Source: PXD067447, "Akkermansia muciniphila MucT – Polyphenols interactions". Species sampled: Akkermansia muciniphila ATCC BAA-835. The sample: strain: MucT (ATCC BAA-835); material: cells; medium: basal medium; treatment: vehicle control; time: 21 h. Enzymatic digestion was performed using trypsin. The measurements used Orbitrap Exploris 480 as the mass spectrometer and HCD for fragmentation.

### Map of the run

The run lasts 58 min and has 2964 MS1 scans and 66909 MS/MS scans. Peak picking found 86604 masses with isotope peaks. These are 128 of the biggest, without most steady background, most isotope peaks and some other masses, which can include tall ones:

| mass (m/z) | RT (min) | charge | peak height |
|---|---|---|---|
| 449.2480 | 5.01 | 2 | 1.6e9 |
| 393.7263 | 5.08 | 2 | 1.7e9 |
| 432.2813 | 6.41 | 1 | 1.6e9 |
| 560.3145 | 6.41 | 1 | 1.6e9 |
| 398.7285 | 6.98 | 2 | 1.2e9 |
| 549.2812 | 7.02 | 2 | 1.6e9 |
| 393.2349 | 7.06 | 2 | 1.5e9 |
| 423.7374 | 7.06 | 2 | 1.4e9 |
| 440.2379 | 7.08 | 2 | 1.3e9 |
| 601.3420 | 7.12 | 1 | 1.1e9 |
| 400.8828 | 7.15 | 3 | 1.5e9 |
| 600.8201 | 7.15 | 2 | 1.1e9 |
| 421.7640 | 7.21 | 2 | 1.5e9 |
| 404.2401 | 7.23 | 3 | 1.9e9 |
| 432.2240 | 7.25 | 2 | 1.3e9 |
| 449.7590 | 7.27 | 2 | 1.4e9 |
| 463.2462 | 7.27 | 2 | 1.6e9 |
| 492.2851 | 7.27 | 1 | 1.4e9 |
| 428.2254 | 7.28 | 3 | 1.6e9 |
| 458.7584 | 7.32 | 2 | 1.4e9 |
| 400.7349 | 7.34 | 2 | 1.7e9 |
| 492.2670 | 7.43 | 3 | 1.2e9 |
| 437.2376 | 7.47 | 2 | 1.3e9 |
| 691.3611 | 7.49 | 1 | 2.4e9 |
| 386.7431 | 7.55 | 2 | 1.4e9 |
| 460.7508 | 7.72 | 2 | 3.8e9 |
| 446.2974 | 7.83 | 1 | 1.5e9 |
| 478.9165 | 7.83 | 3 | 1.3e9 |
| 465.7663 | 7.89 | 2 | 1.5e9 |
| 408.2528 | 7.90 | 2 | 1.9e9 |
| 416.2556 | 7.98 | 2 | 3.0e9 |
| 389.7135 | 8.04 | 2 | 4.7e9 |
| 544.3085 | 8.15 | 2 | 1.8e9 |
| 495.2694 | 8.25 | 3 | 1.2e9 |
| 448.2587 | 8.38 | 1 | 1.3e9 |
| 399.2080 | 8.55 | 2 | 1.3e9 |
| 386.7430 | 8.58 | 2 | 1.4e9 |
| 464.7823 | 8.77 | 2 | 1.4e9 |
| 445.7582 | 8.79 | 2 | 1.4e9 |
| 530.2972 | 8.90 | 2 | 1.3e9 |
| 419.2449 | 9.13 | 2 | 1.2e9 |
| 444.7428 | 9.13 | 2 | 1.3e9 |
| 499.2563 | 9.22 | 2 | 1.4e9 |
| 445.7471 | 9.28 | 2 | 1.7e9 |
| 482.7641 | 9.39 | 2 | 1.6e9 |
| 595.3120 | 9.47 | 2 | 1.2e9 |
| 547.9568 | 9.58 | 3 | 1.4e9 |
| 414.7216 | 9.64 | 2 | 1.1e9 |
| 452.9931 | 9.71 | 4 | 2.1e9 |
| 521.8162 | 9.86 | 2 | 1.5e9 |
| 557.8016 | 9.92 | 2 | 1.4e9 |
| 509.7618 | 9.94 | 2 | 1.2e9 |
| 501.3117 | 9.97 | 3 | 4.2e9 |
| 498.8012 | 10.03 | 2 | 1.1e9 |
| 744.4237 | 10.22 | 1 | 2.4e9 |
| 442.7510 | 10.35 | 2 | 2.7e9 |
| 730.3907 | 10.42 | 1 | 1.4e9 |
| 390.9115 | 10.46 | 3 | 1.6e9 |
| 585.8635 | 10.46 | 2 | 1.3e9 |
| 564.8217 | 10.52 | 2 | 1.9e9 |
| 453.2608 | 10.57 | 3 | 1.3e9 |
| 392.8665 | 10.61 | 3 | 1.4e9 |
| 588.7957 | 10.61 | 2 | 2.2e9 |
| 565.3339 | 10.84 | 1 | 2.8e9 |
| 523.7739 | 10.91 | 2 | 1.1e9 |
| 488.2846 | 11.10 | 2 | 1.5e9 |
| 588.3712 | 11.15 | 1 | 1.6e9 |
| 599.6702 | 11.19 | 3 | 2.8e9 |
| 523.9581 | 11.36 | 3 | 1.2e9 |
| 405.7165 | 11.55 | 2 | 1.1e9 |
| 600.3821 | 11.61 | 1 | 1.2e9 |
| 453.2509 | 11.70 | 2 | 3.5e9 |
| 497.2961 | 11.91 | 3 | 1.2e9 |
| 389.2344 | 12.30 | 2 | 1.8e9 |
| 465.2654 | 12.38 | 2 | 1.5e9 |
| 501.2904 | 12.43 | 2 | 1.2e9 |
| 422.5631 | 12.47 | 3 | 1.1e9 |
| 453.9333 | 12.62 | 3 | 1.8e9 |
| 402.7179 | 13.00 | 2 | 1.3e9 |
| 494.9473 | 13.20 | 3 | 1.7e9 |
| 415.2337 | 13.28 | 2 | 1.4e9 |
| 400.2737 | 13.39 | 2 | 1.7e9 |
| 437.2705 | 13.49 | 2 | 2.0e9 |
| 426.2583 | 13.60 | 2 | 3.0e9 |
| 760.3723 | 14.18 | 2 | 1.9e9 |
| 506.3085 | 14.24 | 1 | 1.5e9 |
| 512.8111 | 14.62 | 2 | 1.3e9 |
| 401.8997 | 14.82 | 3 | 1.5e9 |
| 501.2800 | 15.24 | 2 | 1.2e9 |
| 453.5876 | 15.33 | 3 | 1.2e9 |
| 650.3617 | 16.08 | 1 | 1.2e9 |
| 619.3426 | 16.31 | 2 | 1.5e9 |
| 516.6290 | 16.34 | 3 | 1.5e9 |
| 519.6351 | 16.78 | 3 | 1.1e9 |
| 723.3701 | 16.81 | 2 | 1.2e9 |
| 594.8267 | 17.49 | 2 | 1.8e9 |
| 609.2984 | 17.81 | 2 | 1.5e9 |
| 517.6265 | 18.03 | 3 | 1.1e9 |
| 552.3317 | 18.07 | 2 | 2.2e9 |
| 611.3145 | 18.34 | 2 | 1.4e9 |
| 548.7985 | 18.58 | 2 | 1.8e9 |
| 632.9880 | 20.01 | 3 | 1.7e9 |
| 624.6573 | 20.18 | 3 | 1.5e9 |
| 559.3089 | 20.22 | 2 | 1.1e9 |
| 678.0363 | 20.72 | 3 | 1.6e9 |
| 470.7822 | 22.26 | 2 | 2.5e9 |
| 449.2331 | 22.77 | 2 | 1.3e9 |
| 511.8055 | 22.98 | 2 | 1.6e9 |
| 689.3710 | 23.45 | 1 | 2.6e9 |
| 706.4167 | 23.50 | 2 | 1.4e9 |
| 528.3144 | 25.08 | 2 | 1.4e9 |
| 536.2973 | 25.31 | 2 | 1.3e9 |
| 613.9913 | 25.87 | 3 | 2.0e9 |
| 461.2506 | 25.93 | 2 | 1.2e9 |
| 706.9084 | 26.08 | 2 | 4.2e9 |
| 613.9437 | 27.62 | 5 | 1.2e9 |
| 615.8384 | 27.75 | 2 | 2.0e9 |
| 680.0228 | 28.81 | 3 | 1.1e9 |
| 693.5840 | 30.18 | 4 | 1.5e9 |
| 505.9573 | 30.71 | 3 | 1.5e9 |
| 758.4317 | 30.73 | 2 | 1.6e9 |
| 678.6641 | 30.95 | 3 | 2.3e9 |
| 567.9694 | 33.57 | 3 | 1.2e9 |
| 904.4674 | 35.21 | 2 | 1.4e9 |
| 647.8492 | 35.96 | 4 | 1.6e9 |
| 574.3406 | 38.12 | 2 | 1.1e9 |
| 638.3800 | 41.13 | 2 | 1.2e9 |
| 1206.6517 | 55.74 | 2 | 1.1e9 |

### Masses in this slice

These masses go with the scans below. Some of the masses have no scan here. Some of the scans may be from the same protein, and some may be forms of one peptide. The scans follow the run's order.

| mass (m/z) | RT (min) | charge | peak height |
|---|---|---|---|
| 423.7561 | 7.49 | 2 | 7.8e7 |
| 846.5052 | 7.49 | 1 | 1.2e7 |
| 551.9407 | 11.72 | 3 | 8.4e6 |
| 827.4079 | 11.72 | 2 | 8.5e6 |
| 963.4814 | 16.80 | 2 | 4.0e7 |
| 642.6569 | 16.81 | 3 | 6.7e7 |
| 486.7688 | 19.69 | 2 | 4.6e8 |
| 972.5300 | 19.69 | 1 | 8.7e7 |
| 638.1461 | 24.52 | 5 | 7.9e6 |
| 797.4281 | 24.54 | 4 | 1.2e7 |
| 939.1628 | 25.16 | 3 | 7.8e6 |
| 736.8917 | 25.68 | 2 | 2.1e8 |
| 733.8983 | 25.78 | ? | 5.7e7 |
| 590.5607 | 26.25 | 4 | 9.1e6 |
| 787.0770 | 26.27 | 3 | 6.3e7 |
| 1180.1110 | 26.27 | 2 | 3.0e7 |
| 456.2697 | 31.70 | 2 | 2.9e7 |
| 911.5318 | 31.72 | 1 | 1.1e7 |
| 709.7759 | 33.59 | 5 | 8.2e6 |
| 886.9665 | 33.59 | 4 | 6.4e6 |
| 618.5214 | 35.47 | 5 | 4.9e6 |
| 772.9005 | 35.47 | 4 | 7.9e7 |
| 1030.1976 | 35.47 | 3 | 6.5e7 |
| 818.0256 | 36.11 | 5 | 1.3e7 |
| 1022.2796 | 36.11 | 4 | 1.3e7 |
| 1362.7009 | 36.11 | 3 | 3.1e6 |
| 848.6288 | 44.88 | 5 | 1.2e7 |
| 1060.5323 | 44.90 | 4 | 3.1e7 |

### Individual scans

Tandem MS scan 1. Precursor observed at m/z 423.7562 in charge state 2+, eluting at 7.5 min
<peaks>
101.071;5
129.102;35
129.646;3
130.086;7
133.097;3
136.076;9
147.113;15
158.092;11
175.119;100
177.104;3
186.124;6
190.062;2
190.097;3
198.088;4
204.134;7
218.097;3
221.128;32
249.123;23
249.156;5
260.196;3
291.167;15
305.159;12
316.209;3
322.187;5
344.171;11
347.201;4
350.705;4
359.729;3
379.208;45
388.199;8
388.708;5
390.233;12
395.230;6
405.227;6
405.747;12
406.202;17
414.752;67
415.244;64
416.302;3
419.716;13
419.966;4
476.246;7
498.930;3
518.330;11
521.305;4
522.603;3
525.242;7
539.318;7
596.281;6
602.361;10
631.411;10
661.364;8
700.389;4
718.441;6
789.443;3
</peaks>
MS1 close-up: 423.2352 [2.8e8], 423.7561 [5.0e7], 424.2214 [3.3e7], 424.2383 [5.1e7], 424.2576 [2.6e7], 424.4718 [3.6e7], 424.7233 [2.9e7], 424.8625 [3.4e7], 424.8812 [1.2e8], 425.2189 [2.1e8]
Identified fragments:
a1	101.071
y1-18	129.102
y1-17	130.086
y1	147.113
y2-18	186.124
b2-18	198.088
y2	204.134
y3	291.167
y6^2	316.209
b6^2	322.187
b7^2	350.705
y7^2	359.729
y4	390.233
parent-18^2	414.752
parent-17^2	415.244
y5	518.330
b5-17	539.318
y6	631.411
b7	700.389
y7	718.441
Leading candidate: QSIKVSGK [99%]

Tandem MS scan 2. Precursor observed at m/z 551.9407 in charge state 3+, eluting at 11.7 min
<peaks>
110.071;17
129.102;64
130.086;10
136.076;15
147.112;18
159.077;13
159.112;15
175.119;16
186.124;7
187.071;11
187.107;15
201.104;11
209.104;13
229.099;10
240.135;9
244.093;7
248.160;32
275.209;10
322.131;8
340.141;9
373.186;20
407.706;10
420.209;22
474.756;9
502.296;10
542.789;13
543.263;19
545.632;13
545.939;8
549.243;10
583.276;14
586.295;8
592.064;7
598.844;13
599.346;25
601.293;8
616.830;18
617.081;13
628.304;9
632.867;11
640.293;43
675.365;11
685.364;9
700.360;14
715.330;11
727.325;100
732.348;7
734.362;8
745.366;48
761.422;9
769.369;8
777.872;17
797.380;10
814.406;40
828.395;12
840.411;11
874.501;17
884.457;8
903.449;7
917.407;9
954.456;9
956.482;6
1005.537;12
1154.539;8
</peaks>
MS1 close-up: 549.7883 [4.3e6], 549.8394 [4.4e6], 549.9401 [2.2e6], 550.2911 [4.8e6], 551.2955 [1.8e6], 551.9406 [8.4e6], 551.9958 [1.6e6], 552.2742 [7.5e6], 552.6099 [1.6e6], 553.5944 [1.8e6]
Identified fragments:
y1-18	129.102
y1-17	130.086
imm(Y)	136.076
y1	147.112
a2	159.112
int GK	186.124
b2	187.107
int EN	244.093
y2	248.160
b8^2	407.706
y4	420.209
parent-18^3	545.939
y5	583.276
y6	640.293
b7	700.360
y7	727.325
y14^2	734.362
y15^2	777.872
b8-17	797.380
b8	814.406
y8	840.411
y9	954.456
y11	1154.539
Leading candidate: VSGKQAENISGYGDTK [99%]

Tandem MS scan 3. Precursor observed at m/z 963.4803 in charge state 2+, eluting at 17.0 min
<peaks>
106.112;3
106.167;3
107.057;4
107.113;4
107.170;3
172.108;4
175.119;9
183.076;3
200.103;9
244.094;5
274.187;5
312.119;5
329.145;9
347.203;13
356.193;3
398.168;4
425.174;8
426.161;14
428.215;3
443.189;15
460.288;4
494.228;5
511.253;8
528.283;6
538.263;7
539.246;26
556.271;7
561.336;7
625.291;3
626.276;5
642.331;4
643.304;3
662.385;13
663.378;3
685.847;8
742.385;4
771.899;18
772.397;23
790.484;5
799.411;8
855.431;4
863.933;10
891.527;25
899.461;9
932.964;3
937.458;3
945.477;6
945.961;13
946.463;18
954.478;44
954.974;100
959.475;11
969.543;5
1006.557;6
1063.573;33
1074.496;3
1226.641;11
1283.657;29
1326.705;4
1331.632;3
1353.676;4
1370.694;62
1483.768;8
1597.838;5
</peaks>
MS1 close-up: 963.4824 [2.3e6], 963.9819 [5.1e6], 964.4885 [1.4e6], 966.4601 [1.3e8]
Identified fragments:
a2	172.108
y1	175.119
b2-17	183.076
b2	200.103
int EN	244.094
b3-17	312.119
b3	329.145
y3	347.203
b4-18	425.174
b4-17	426.161
int AENI	428.215
b4	443.189
y4	460.288
b5-18	538.263
b5-17	539.246
b5	556.271
y5	561.336
b6-18	625.291
b6-17	626.276
y12^2	642.331
b6	643.304
y6	662.385
y13^2	685.847
y14^2	742.385
y7	790.484
y15^2	799.411
y16-17^2	855.431
y16^2	863.933
y8	891.527
y17^2	899.461
parent-18^2	954.478
parent-17^2	954.974
y9	1006.557
y10	1063.573
y11	1226.641
y12	1283.657
y13-17	1353.676
y13	1370.694
y14	1483.768
y15	1597.838
Leading candidate: QAENISGYGDTKTTITAR [99%]

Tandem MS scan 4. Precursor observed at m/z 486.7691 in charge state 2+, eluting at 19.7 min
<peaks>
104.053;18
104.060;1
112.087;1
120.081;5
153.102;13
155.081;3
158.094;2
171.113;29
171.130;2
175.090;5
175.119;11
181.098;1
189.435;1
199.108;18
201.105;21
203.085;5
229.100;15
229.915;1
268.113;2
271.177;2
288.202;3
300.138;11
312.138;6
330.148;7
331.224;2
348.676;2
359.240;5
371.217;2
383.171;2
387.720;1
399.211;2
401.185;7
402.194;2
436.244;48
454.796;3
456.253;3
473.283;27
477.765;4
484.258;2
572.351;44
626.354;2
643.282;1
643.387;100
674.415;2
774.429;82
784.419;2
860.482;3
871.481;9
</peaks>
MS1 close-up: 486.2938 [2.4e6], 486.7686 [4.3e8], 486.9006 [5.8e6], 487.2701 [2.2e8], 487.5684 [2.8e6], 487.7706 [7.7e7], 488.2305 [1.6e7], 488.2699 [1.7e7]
Identified fragments:
imm(M)	104.053
imm(R-17)	112.087
y1-17	158.094
a2	171.113
int MA-28	175.090
y1	175.119
b2-18	181.098
b2	199.108
int PM-28	201.105
int MA	203.085
int PM	229.100
y2-17	271.177
y2	288.202
int PMA	300.138
b3-18	312.138
b3	330.148
y3	359.240
b4-18	383.171
y7^2	387.720
b4	401.185
y8^2	436.244
y4-17	456.253
y4	473.283
parent-18^2	477.765
y5	572.351
y6	643.387
y7	774.429
y8	871.481
Leading candidate: TPMAVNALR [99%]

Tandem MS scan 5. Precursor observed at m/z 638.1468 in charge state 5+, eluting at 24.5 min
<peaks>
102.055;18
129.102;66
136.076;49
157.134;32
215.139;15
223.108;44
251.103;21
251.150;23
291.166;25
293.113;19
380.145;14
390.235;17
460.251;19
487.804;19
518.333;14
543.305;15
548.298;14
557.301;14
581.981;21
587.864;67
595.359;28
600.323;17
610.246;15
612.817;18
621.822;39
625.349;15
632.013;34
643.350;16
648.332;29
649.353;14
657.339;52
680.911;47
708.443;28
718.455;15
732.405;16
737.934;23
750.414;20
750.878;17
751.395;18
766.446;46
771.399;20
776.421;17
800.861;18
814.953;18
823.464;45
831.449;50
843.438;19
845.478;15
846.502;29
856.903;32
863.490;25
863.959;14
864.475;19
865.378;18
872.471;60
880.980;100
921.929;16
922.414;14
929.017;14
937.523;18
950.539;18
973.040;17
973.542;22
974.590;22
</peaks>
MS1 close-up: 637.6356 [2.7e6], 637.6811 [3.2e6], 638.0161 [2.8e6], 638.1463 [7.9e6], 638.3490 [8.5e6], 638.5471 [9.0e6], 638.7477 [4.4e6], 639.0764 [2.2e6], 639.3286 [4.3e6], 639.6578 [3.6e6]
Against scan 1, this peptide measures about 2340.20 Da heavier. Shared peaks include scan 1's y3, y4, y5 and y7.
Identified fragments:
a1	102.055
y1-18	129.102
imm(Y)	136.076
a2	215.139
int SY-28	223.108
int SY	251.103
y3	291.166
int YE	293.113
int SYE	380.145
y4	390.235
y9^2	487.804
y5	518.333
b9-18^2	548.298
b9^2	557.301
y11^2	587.864
b10-18^2	612.817
b10^2	621.822
y18^3	625.349
b11-18^2	648.332
b11^2	657.339
y13^2	680.911
y7	718.455
b6-18	732.405
y14^2	737.934
b6	750.414
y15^2	766.446
b13^2	771.399
y16-17^2	814.953
y16^2	823.464
b7-18	845.478
y8	846.502
b7	863.490
y17-17^2	872.471
y17^2	880.980
y18-17^2	929.017
y18^2	937.523
b8	950.539
y19^2	973.040
y19^2 13C	973.542
y9	974.590
Leading candidate: ELKHELLSYEAIDNGNSVTVKQSIKVSGK [99%]

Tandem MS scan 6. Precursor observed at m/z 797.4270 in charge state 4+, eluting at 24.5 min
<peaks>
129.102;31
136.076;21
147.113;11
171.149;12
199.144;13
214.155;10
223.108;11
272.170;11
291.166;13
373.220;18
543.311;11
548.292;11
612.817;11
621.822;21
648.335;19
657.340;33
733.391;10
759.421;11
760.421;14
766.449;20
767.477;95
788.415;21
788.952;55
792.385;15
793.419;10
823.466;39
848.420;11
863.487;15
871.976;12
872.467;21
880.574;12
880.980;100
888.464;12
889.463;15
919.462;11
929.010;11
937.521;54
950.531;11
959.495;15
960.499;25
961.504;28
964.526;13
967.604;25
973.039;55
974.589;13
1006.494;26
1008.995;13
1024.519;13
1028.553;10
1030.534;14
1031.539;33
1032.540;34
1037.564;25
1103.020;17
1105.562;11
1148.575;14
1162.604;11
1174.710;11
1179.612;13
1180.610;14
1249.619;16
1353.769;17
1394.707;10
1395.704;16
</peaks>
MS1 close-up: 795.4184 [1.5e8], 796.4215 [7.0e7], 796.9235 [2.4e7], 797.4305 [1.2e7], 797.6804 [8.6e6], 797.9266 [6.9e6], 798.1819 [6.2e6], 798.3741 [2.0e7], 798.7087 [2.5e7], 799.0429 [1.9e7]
The same neutral mass as scan 5, in a different charge state and at about the same time. Recurring here: that scan's b11^2, y3, y9, y15^2, y16^2, y17^2, y18^2 and y19^2.
Identified fragments:
y1-18	129.102
imm(Y)	136.076
y1	147.113
y3	291.166
b9-18^2	548.292
b10-18^2	612.817
b10^2	621.822
b11-18^2	648.335
b11^2	657.340
b6-17	733.391
y15^2	766.449
y16^2	823.466
b15-17^2	848.420
y17-18^2	871.976
y17-17^2	872.467
y17^2	880.980
y18-17^2	929.010
y18^2	937.521
b8	950.531
y19-17^2	964.526
y19^2	973.039
y9	974.589
y20-18^2	1028.553
y20^2	1037.564
y22^2	1162.604
y11	1174.710
Leading candidate: ELKHELLSYEAIDNGNSVTVKQSIKVSGK [90%]

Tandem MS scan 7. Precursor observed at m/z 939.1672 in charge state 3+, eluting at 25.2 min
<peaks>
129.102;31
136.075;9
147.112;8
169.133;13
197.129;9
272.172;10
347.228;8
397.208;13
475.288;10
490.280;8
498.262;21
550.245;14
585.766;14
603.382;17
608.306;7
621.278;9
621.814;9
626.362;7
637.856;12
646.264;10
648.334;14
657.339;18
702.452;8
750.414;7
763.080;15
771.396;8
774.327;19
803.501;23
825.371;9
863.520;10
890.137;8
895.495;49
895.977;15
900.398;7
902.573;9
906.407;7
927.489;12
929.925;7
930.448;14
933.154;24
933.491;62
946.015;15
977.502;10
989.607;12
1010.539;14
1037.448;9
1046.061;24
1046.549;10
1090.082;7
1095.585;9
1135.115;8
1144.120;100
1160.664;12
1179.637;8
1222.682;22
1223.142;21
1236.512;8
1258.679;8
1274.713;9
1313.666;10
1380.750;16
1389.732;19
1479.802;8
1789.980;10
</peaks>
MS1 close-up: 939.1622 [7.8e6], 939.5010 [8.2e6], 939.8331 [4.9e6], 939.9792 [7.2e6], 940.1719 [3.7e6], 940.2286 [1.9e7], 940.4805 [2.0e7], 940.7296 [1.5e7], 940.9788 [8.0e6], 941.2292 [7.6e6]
Compared with scan 6, this peptide measures about 371.20 Da lighter. Shared peaks include that scan's b11^2 and y1. Moved by the same mass, divided by the ion's charge: that scan's y9 to 603.382 (y5 here), y11 to 803.501 (y7 here), y16^2 to 637.856 (y12^2 here).
Identified fragments:
y1-18	129.102
imm(Y)	136.075
y1	147.112
y3	347.228
y4	475.288
b4-18	490.280
y5	603.382
y12^2	637.856
b11-18^2	648.334
b11^2	657.339
y6	702.452
b6	750.414
b13^2	771.396
y7	803.501
y8	902.573
parent-18^3	933.154
y17^2	933.491
y9	989.607
y20^2	1090.082
b9-18	1095.585
y11	1160.664
y22^2	1223.142
y12	1274.713
b11	1313.666
y13	1389.732
Leading candidate: ELKHELLSYEAIDNGNSVTVKQSIK [99%]

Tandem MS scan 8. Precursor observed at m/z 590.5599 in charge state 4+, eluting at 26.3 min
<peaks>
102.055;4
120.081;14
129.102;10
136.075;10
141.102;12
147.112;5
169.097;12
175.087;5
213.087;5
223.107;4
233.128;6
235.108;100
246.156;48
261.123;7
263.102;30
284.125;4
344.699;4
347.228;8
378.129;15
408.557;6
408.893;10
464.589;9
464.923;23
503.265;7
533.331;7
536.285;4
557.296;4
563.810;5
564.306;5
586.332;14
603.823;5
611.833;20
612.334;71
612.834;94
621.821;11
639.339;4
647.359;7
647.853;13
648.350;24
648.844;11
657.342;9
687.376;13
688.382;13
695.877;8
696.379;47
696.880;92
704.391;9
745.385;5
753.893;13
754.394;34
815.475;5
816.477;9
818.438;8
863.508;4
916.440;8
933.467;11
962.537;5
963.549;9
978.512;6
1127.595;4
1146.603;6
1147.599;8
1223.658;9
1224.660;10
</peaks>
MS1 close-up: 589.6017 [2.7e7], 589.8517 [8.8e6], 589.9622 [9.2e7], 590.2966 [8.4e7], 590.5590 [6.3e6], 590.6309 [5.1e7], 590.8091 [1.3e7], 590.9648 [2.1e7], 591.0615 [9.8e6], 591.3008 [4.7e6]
Against scan 7, the neutral mass is about 456.27 Da lighter. Recurring here: scan 7's b11^2 and y1. Moved by the same mass: that scan's y7 to 347.228 (y3 here), y9 to 533.331 (y5 here), y11 to 704.391 (y7 here), y12 to 818.438 (y8 here), y13 to 933.467 (y9 here).
Identified fragments:
a1	102.055
y1-18	129.102
imm(Y)	136.075
y1	147.112
y3	347.228
y5	533.331
b9^2	557.296
b10^2	621.821
y6	647.359
b11^2	657.342
y7-17	687.376
y7	704.391
y8	818.438
b7	863.508
y9-17	916.440
y9	933.467
Leading candidate: ELKHELLSYEAIDNGNSVTVK [90%]
Probably co-isolated: DFDPAPYFKTPKDAR [z=3] - y2 246.156, b2 263.102, b3 378.129, y5 586.332, y7 815.475, y8 962.537

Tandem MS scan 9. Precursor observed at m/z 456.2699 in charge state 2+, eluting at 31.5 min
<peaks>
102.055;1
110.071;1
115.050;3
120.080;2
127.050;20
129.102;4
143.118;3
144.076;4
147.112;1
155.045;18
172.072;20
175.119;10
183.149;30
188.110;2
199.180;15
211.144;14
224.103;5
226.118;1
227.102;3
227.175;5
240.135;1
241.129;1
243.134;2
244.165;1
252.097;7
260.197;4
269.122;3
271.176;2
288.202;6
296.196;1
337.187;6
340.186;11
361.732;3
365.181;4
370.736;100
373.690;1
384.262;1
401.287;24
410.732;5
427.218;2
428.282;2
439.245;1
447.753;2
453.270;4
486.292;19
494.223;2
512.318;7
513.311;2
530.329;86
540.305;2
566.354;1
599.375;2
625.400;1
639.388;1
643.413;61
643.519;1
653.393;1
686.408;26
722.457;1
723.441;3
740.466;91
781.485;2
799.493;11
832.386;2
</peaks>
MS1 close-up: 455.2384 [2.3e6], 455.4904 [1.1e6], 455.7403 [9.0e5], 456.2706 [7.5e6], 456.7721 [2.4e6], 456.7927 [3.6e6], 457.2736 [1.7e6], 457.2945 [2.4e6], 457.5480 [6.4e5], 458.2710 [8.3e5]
Identified fragments:
imm(E)	102.055
a2	144.076
b2-17	155.045
b2	172.072
y1	175.119
int PL-28	183.149
int LL-28	199.180
int PL	211.144
int LL	227.175
a3	241.129
int LE	243.134
b3-17	252.097
b3	269.122
y2-17	271.176
y2	288.202
int PLE	340.186
y6-18^2	361.732
b4-17	365.181
y6^2	370.736
y3-17	384.262
y3	401.287
parent-17^2	447.753
int PLEL	453.270
b5-17	494.223
y4-18	512.318
y4	530.329
int PLELL	566.354
y5-18	625.400
y5	643.413
y6-18	722.457
y6-17	723.441
y6	740.466
Leading candidate: GNPLELLR [99%]

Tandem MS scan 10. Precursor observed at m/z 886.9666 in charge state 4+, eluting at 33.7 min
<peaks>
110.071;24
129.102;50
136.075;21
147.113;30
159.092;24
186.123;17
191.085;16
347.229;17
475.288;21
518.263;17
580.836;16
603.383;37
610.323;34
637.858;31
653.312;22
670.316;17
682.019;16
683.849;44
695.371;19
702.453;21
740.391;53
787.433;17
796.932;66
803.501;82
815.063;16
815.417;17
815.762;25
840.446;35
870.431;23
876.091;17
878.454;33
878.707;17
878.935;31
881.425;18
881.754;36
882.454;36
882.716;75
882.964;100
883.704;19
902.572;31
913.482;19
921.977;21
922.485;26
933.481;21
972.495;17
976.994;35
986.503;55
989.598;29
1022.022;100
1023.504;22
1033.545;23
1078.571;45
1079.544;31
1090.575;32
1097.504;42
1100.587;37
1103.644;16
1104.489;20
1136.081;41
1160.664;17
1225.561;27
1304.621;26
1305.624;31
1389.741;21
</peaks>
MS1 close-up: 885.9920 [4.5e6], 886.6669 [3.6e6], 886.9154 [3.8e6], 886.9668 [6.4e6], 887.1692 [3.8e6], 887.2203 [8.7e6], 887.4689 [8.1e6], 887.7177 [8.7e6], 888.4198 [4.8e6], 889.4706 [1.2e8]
Against scan 7, the neutral mass is about 729.36 Da heavier. The peaks in common include that scan's y6, y7, y8, y9, y11, y12^2, y13 and y17^2. Moved by the same mass, divided by the ion's charge: scan 7's b11^2 to 1022.022 (b18^2 here), b13^2 to 1136.081 (b20^2 here).
Identified fragments:
imm(H)	110.071
y1-18	129.102
imm(Y)	136.075
y1	147.113
a2	191.085
y3	347.229
y4	475.288
y11^2	580.836
y5	603.383
b11-18^2	610.323
y12^2	637.858
b12^2	683.849
y13^2	695.371
y6	702.453
b13^2	740.391
y15^2	787.433
b14^2	796.932
y7	803.501
y22^3	815.762
b15^2	840.446
parent-17^4	882.716
parent-17^4 13C	882.964
y8	902.572
b16^2	921.977
b16^2 13C	922.485
y17^2	933.481
b9	972.495
y18^2	976.994
b17^2	986.503
y9	989.598
b18^2	1022.022
y19^2	1033.545
b19^2	1078.571
b10	1100.587
y10	1103.644
b20^2	1136.081
y11	1160.664
y13	1389.741
Leading candidate: SMANGLRELKHELLSYEAIDNGNSVTVKQSIK [99%]

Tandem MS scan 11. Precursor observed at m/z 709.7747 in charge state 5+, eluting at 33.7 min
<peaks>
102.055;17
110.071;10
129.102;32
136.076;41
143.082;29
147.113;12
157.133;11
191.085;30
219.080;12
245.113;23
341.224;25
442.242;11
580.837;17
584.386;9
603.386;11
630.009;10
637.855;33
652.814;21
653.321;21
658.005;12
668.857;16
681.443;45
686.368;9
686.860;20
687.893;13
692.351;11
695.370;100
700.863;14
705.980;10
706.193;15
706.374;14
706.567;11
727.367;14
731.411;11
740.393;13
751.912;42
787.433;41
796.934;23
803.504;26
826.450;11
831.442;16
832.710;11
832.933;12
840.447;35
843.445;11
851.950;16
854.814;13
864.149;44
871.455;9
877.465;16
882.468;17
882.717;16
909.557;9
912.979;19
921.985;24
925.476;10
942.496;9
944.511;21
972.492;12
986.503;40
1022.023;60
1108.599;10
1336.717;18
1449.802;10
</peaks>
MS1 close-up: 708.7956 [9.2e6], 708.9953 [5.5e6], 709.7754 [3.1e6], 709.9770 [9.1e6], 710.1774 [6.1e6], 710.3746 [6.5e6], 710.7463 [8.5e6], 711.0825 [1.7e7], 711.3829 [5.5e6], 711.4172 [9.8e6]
Same neutral mass as scan 10, in a different charge state and at about the same time. Recurring here: scan 10's b18^2, y1, y5, y7, y11^2, y12^2, y13^2 and y15^2.
Identified fragments:
imm(E)	102.055
imm(H)	110.071
y1-18	129.102
imm(Y)	136.076
y1	147.113
a2	191.085
b2	219.080
y11^2	580.837
y5	603.386
y12^2	637.855
b17^3	658.005
y13-18^2	686.368
y13-17^2	686.860
y13^2	695.370
parent-17^5	706.374
b13^2	740.393
y14^2	751.912
y15^2	787.433
b14^2	796.934
y7	803.504
b15-18^2	831.442
b15^2	840.447
y16-17^2	843.445
y16^2	851.950
b16-18^2	912.979
b16^2	921.985
b9	972.492
b17^2	986.503
b18^2	1022.023
Leading candidate: SMANGLRELKHELLSYEAIDNGNSVTVKQSIK [90%]
Probably co-isolated: VRPLILDGEDLDLPPALRK [z=3] - y5 584.386, y6 681.443, y8 909.557, b10 1108.599, b12 1336.717, b13 1449.802

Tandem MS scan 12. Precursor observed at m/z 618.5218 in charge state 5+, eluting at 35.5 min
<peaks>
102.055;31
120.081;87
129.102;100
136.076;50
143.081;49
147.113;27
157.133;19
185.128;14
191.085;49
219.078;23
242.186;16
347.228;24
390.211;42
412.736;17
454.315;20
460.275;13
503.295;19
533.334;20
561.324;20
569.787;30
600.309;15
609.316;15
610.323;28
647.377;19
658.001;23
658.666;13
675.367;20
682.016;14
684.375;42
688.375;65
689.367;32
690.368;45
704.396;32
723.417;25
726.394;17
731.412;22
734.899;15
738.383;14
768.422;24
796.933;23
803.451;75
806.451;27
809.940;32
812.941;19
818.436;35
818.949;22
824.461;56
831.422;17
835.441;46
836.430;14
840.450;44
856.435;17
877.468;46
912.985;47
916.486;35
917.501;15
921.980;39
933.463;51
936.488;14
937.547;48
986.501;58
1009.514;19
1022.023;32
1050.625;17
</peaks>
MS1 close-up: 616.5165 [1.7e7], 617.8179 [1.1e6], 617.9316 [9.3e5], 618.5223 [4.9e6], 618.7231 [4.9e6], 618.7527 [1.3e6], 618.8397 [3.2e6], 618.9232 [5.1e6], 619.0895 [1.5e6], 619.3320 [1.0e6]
Compared with scan 11, the neutral mass is about 456.26 Da lighter. The peaks in common include scan 11's b2, b14^2, b15^2, b16^2, b17^2, b17^3, b18^2 and y1.
Identified fragments:
imm(E)	102.055
y1-18	129.102
imm(Y)	136.076
y1	147.113
a2	191.085
b2	219.078
y3	347.228
y5	533.334
b11-18^2	610.323
y6	647.377
b17^3	658.001
y7	704.396
b14^2	796.933
y8	818.436
b15^2	840.450
b16^2	921.980
y9	933.463
b17^2	986.501
b18^2	1022.023
Leading candidate: SMANGLRELKHELLSYEAIDNGNSVTVK [90%]

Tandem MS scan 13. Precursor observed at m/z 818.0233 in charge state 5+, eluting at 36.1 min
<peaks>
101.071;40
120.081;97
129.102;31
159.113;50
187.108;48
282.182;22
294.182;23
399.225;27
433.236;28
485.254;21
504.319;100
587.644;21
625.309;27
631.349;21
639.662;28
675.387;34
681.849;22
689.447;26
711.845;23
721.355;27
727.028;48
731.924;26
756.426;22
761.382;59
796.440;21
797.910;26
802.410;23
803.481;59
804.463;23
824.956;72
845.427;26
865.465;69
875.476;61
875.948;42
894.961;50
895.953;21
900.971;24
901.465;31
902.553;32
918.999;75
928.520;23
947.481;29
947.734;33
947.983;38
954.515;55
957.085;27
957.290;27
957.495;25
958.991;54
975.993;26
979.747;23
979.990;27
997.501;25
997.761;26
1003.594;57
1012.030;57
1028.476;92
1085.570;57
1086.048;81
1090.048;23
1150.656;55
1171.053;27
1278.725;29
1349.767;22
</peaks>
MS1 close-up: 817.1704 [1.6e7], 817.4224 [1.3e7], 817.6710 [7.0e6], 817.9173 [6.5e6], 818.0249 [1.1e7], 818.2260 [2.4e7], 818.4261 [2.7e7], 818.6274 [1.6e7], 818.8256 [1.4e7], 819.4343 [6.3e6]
Identified fragments:
imm(Q)	101.071
imm(F)	120.081
y1-18	129.102
a2	159.113
b2	187.108
b3-18	282.182
y2	294.182
b9^2	485.254
y4	504.319
y11-17^2	631.349
b18^3	639.662
y12^2	675.387
b20^3	727.028
y13^2	731.924
y14^2	796.440
y7	803.481
y15^2	824.956
b16^2	845.427
y16^2	875.476
b17^2	894.961
y8	902.553
y17^2	918.999
y18^2	954.515
b18^2	958.991
y9	1003.594
y19^2	1012.030
y20^2	1085.570
b20^2	1090.048
y10	1150.656
y11	1278.725
y12	1349.767
Leading candidate: VSLSTDKHTVSGKDFSVQFDASTGELAQFTVNGKPLFK [99%]

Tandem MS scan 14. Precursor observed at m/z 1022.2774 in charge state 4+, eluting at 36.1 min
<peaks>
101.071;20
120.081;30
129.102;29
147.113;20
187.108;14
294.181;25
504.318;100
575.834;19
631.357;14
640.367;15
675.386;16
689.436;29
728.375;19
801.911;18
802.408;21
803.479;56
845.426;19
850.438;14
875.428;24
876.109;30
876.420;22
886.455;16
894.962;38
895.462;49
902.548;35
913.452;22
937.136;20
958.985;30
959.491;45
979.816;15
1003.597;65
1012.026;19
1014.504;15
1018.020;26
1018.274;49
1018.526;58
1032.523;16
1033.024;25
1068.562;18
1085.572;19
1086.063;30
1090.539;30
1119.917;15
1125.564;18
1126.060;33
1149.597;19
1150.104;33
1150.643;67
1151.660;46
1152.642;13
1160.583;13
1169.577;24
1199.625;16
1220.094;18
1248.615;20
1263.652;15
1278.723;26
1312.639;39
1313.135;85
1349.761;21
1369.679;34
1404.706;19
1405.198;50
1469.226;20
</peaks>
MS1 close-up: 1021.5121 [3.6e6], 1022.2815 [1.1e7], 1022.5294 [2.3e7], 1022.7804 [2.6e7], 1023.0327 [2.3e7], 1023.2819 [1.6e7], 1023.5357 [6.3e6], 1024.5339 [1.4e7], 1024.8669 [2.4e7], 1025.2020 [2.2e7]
Same neutral mass as scan 13, in a different charge state and at about the same time. Recurring here: scan 13's y7, y8, y9, y11, y12, y12^2, y19^2 and y20^2.
Identified fragments:
imm(Q)	101.071
imm(F)	120.081
y1-18	129.102
y1	147.113
b2	187.108
y2	294.181
y4	504.318
y10^2	575.834
y11-17^2	631.357
y12^2	675.386
y6	689.436
b14^2	728.375
b15^2	801.911
b15^2 13C	802.408
y7	803.479
b16^2	845.426
b8-18	850.438
b25^3	875.428
b17-17^2	886.455
b17^2	894.962
b17^2 13C	895.462
y8	902.548
b18^2	958.985
b18^2 13C	959.491
y9	1003.597
y19^2	1012.026
parent-17^4	1018.020
parent-17^4 13C	1018.274
parent-17^4 13C2	1018.526
b19^2	1032.523
b19^2 13C	1033.024
b10	1068.562
y20^2	1085.572
b21^2	1125.564
b21^2 13C	1126.060
y21^2	1149.597
y21^2 13C	1150.104
y11	1278.723
b25^2	1312.639
b25^2 13C	1313.135
y12	1349.761
b27^2	1404.706
b27^2 13C	1405.198
Leading candidate: VSLSTDKHTVSGKDFSVQFDASTGELAQFTVNGKPLFK [99%]

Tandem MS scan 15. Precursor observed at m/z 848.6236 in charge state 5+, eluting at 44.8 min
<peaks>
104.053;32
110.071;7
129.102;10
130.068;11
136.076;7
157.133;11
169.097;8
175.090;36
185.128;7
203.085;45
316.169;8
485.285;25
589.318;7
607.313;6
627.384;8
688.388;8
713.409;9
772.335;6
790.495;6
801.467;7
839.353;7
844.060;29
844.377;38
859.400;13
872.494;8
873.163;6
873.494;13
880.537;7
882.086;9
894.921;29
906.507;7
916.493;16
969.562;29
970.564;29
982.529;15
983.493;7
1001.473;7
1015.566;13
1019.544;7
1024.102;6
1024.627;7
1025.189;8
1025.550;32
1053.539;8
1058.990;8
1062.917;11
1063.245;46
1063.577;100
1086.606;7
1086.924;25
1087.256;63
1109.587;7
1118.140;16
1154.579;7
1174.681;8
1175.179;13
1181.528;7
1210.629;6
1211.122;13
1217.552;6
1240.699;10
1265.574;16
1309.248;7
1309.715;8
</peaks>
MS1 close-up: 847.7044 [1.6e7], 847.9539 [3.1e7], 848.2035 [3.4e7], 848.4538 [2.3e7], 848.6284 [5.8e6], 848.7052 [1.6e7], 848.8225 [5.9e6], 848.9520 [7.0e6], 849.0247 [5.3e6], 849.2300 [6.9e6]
Identified fragments:
imm(M)	104.053
y1-18	129.102
imm(Y)	136.076
b6-17	607.313
y22^3	844.060
y14^2	859.400
y15^2	894.921
y17^2	1001.473
y18^2	1058.990
y20^2	1181.528
y22^2	1265.574
Leading candidate: GNPLELLRLGYELQLPANMDNVAYYGRGPEENYADRK [60%]
Probably co-isolated: MAIENDVHMIGMSSLAAGHKVLLPALVEELAK [z=4] - b2 203.085, b3 316.169, y5 589.318, y6 688.388, y7 801.467, y9 969.562

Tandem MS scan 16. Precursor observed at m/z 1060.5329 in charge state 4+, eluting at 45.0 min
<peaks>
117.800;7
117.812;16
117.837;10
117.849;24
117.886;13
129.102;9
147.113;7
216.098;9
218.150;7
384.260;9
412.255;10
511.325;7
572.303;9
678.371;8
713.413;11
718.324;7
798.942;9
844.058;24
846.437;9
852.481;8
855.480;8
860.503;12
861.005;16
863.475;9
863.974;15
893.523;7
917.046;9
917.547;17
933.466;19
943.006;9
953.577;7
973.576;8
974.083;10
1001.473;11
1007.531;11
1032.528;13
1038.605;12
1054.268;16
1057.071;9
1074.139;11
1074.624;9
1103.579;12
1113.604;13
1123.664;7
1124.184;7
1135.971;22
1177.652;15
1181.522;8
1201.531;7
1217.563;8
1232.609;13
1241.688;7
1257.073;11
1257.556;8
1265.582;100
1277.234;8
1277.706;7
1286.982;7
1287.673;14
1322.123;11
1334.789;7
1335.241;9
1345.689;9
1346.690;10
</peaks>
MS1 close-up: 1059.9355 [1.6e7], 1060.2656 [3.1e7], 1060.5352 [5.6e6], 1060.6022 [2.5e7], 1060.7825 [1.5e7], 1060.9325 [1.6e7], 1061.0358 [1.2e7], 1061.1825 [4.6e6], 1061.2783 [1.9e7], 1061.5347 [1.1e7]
Identified fragments:
y1-18	129.102
y1	147.113
b12^2	678.371
b14^2	798.942
y22^3	844.058
b15^2	855.480
b8	893.523
y17^2	1001.473
y20^2	1181.522
y22-17^2	1257.073
y22^2	1265.582
y23^2	1322.123
Leading candidate: GNPLELLRLGYELQLPANMDNVAYYGRGPEENYADRK [60%]
Probably co-isolated: AGLGLVDAKKLVEGTPAVILEAVSKDEANAAK [z=3] - y2 218.150, b5 412.255, b6 511.325, y8 846.437, y9 933.466, b10 953.577, y10 1032.528, y11 1103.579, y12 1232.609

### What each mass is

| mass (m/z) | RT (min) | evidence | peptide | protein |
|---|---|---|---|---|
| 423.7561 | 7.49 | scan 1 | QSIKVSGK | beta-galactosidase (B2UQC2) |
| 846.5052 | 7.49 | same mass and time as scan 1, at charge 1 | QSIKVSGK | beta-galactosidase (B2UQC2) |
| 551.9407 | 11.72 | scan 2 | VSGKQAENISGYGDTK | beta-galactosidase (B2UQC2) |
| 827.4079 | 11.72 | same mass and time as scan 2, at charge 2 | VSGKQAENISGYGDTK | beta-galactosidase (B2UQC2) |
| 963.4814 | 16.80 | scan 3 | QAENISGYGDTKTTITAR | beta-galactosidase (B2UQC2) |
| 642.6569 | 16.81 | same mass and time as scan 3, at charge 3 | QAENISGYGDTKTTITAR | beta-galactosidase (B2UQC2) |
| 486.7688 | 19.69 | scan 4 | TPMAVNALR | beta-galactosidase (B2UQC2) |
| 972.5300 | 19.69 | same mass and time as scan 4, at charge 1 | TPMAVNALR | beta-galactosidase (B2UQC2) |
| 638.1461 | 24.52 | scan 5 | ELKHELLSYEAIDNGNSVTVKQSIKVSGK | beta-galactosidase (B2UQC2) |
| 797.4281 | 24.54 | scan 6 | ELKHELLSYEAIDNGNSVTVKQSIKVSGK | beta-galactosidase (B2UQC2) |
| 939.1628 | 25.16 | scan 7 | ELKHELLSYEAIDNGNSVTVKQSIK | beta-galactosidase (B2UQC2) |
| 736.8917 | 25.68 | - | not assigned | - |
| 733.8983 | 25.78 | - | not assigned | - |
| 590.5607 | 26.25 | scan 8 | ELKHELLSYEAIDNGNSVTVK | beta-galactosidase (B2UQC2) |
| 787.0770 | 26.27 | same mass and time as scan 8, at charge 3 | ELKHELLSYEAIDNGNSVTVK | beta-galactosidase (B2UQC2) |
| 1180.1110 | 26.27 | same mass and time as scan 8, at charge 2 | ELKHELLSYEAIDNGNSVTVK | beta-galactosidase (B2UQC2) |
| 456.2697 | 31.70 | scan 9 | GNPLELLR | beta-galactosidase (B2UQC2) |
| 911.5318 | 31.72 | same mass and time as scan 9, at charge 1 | GNPLELLR | beta-galactosidase (B2UQC2) |
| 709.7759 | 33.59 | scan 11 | SMANGLRELKHELLSYEAIDNGNSVTVKQSIK | beta-galactosidase (B2UQC2) |
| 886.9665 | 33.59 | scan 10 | SMANGLRELKHELLSYEAIDNGNSVTVKQSIK | beta-galactosidase (B2UQC2) |
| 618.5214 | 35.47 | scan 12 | SMANGLRELKHELLSYEAIDNGNSVTVK | beta-galactosidase (B2UQC2) |
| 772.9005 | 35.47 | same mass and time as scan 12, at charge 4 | SMANGLRELKHELLSYEAIDNGNSVTVK | beta-galactosidase (B2UQC2) |
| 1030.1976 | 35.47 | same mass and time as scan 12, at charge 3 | SMANGLRELKHELLSYEAIDNGNSVTVK | beta-galactosidase (B2UQC2) |
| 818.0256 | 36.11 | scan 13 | VSLSTDKHTVSGKDFSVQFDASTGELAQFTVNGKPLFK | beta-galactosidase (B2UQC2) |
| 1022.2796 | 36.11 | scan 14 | VSLSTDKHTVSGKDFSVQFDASTGELAQFTVNGKPLFK | beta-galactosidase (B2UQC2) |
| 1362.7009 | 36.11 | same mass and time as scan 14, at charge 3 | VSLSTDKHTVSGKDFSVQFDASTGELAQFTVNGKPLFK | beta-galactosidase (B2UQC2) |
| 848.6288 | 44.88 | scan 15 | GNPLELLRLGYELQLPANMDNVAYYGRGPEENYADRK (uncertain) | beta-galactosidase (B2UQC2), if the peptide is right |
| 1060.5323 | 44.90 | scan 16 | GNPLELLRLGYELQLPANMDNVAYYGRGPEENYADRK (uncertain) | beta-galactosidase (B2UQC2), if the peptide is right |

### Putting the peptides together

- Scans 1, 2, 3, 4, 5, 6, 7, 8, 9, 10, 11, 12, 13 and 14: 11 peptides of beta-galactosidase (Amuc_0824, B2UQC2). These scans cover residues 795-841, 854-907 and 942-949 of its 1264 residues. Scans 15 and 16 may belong here too.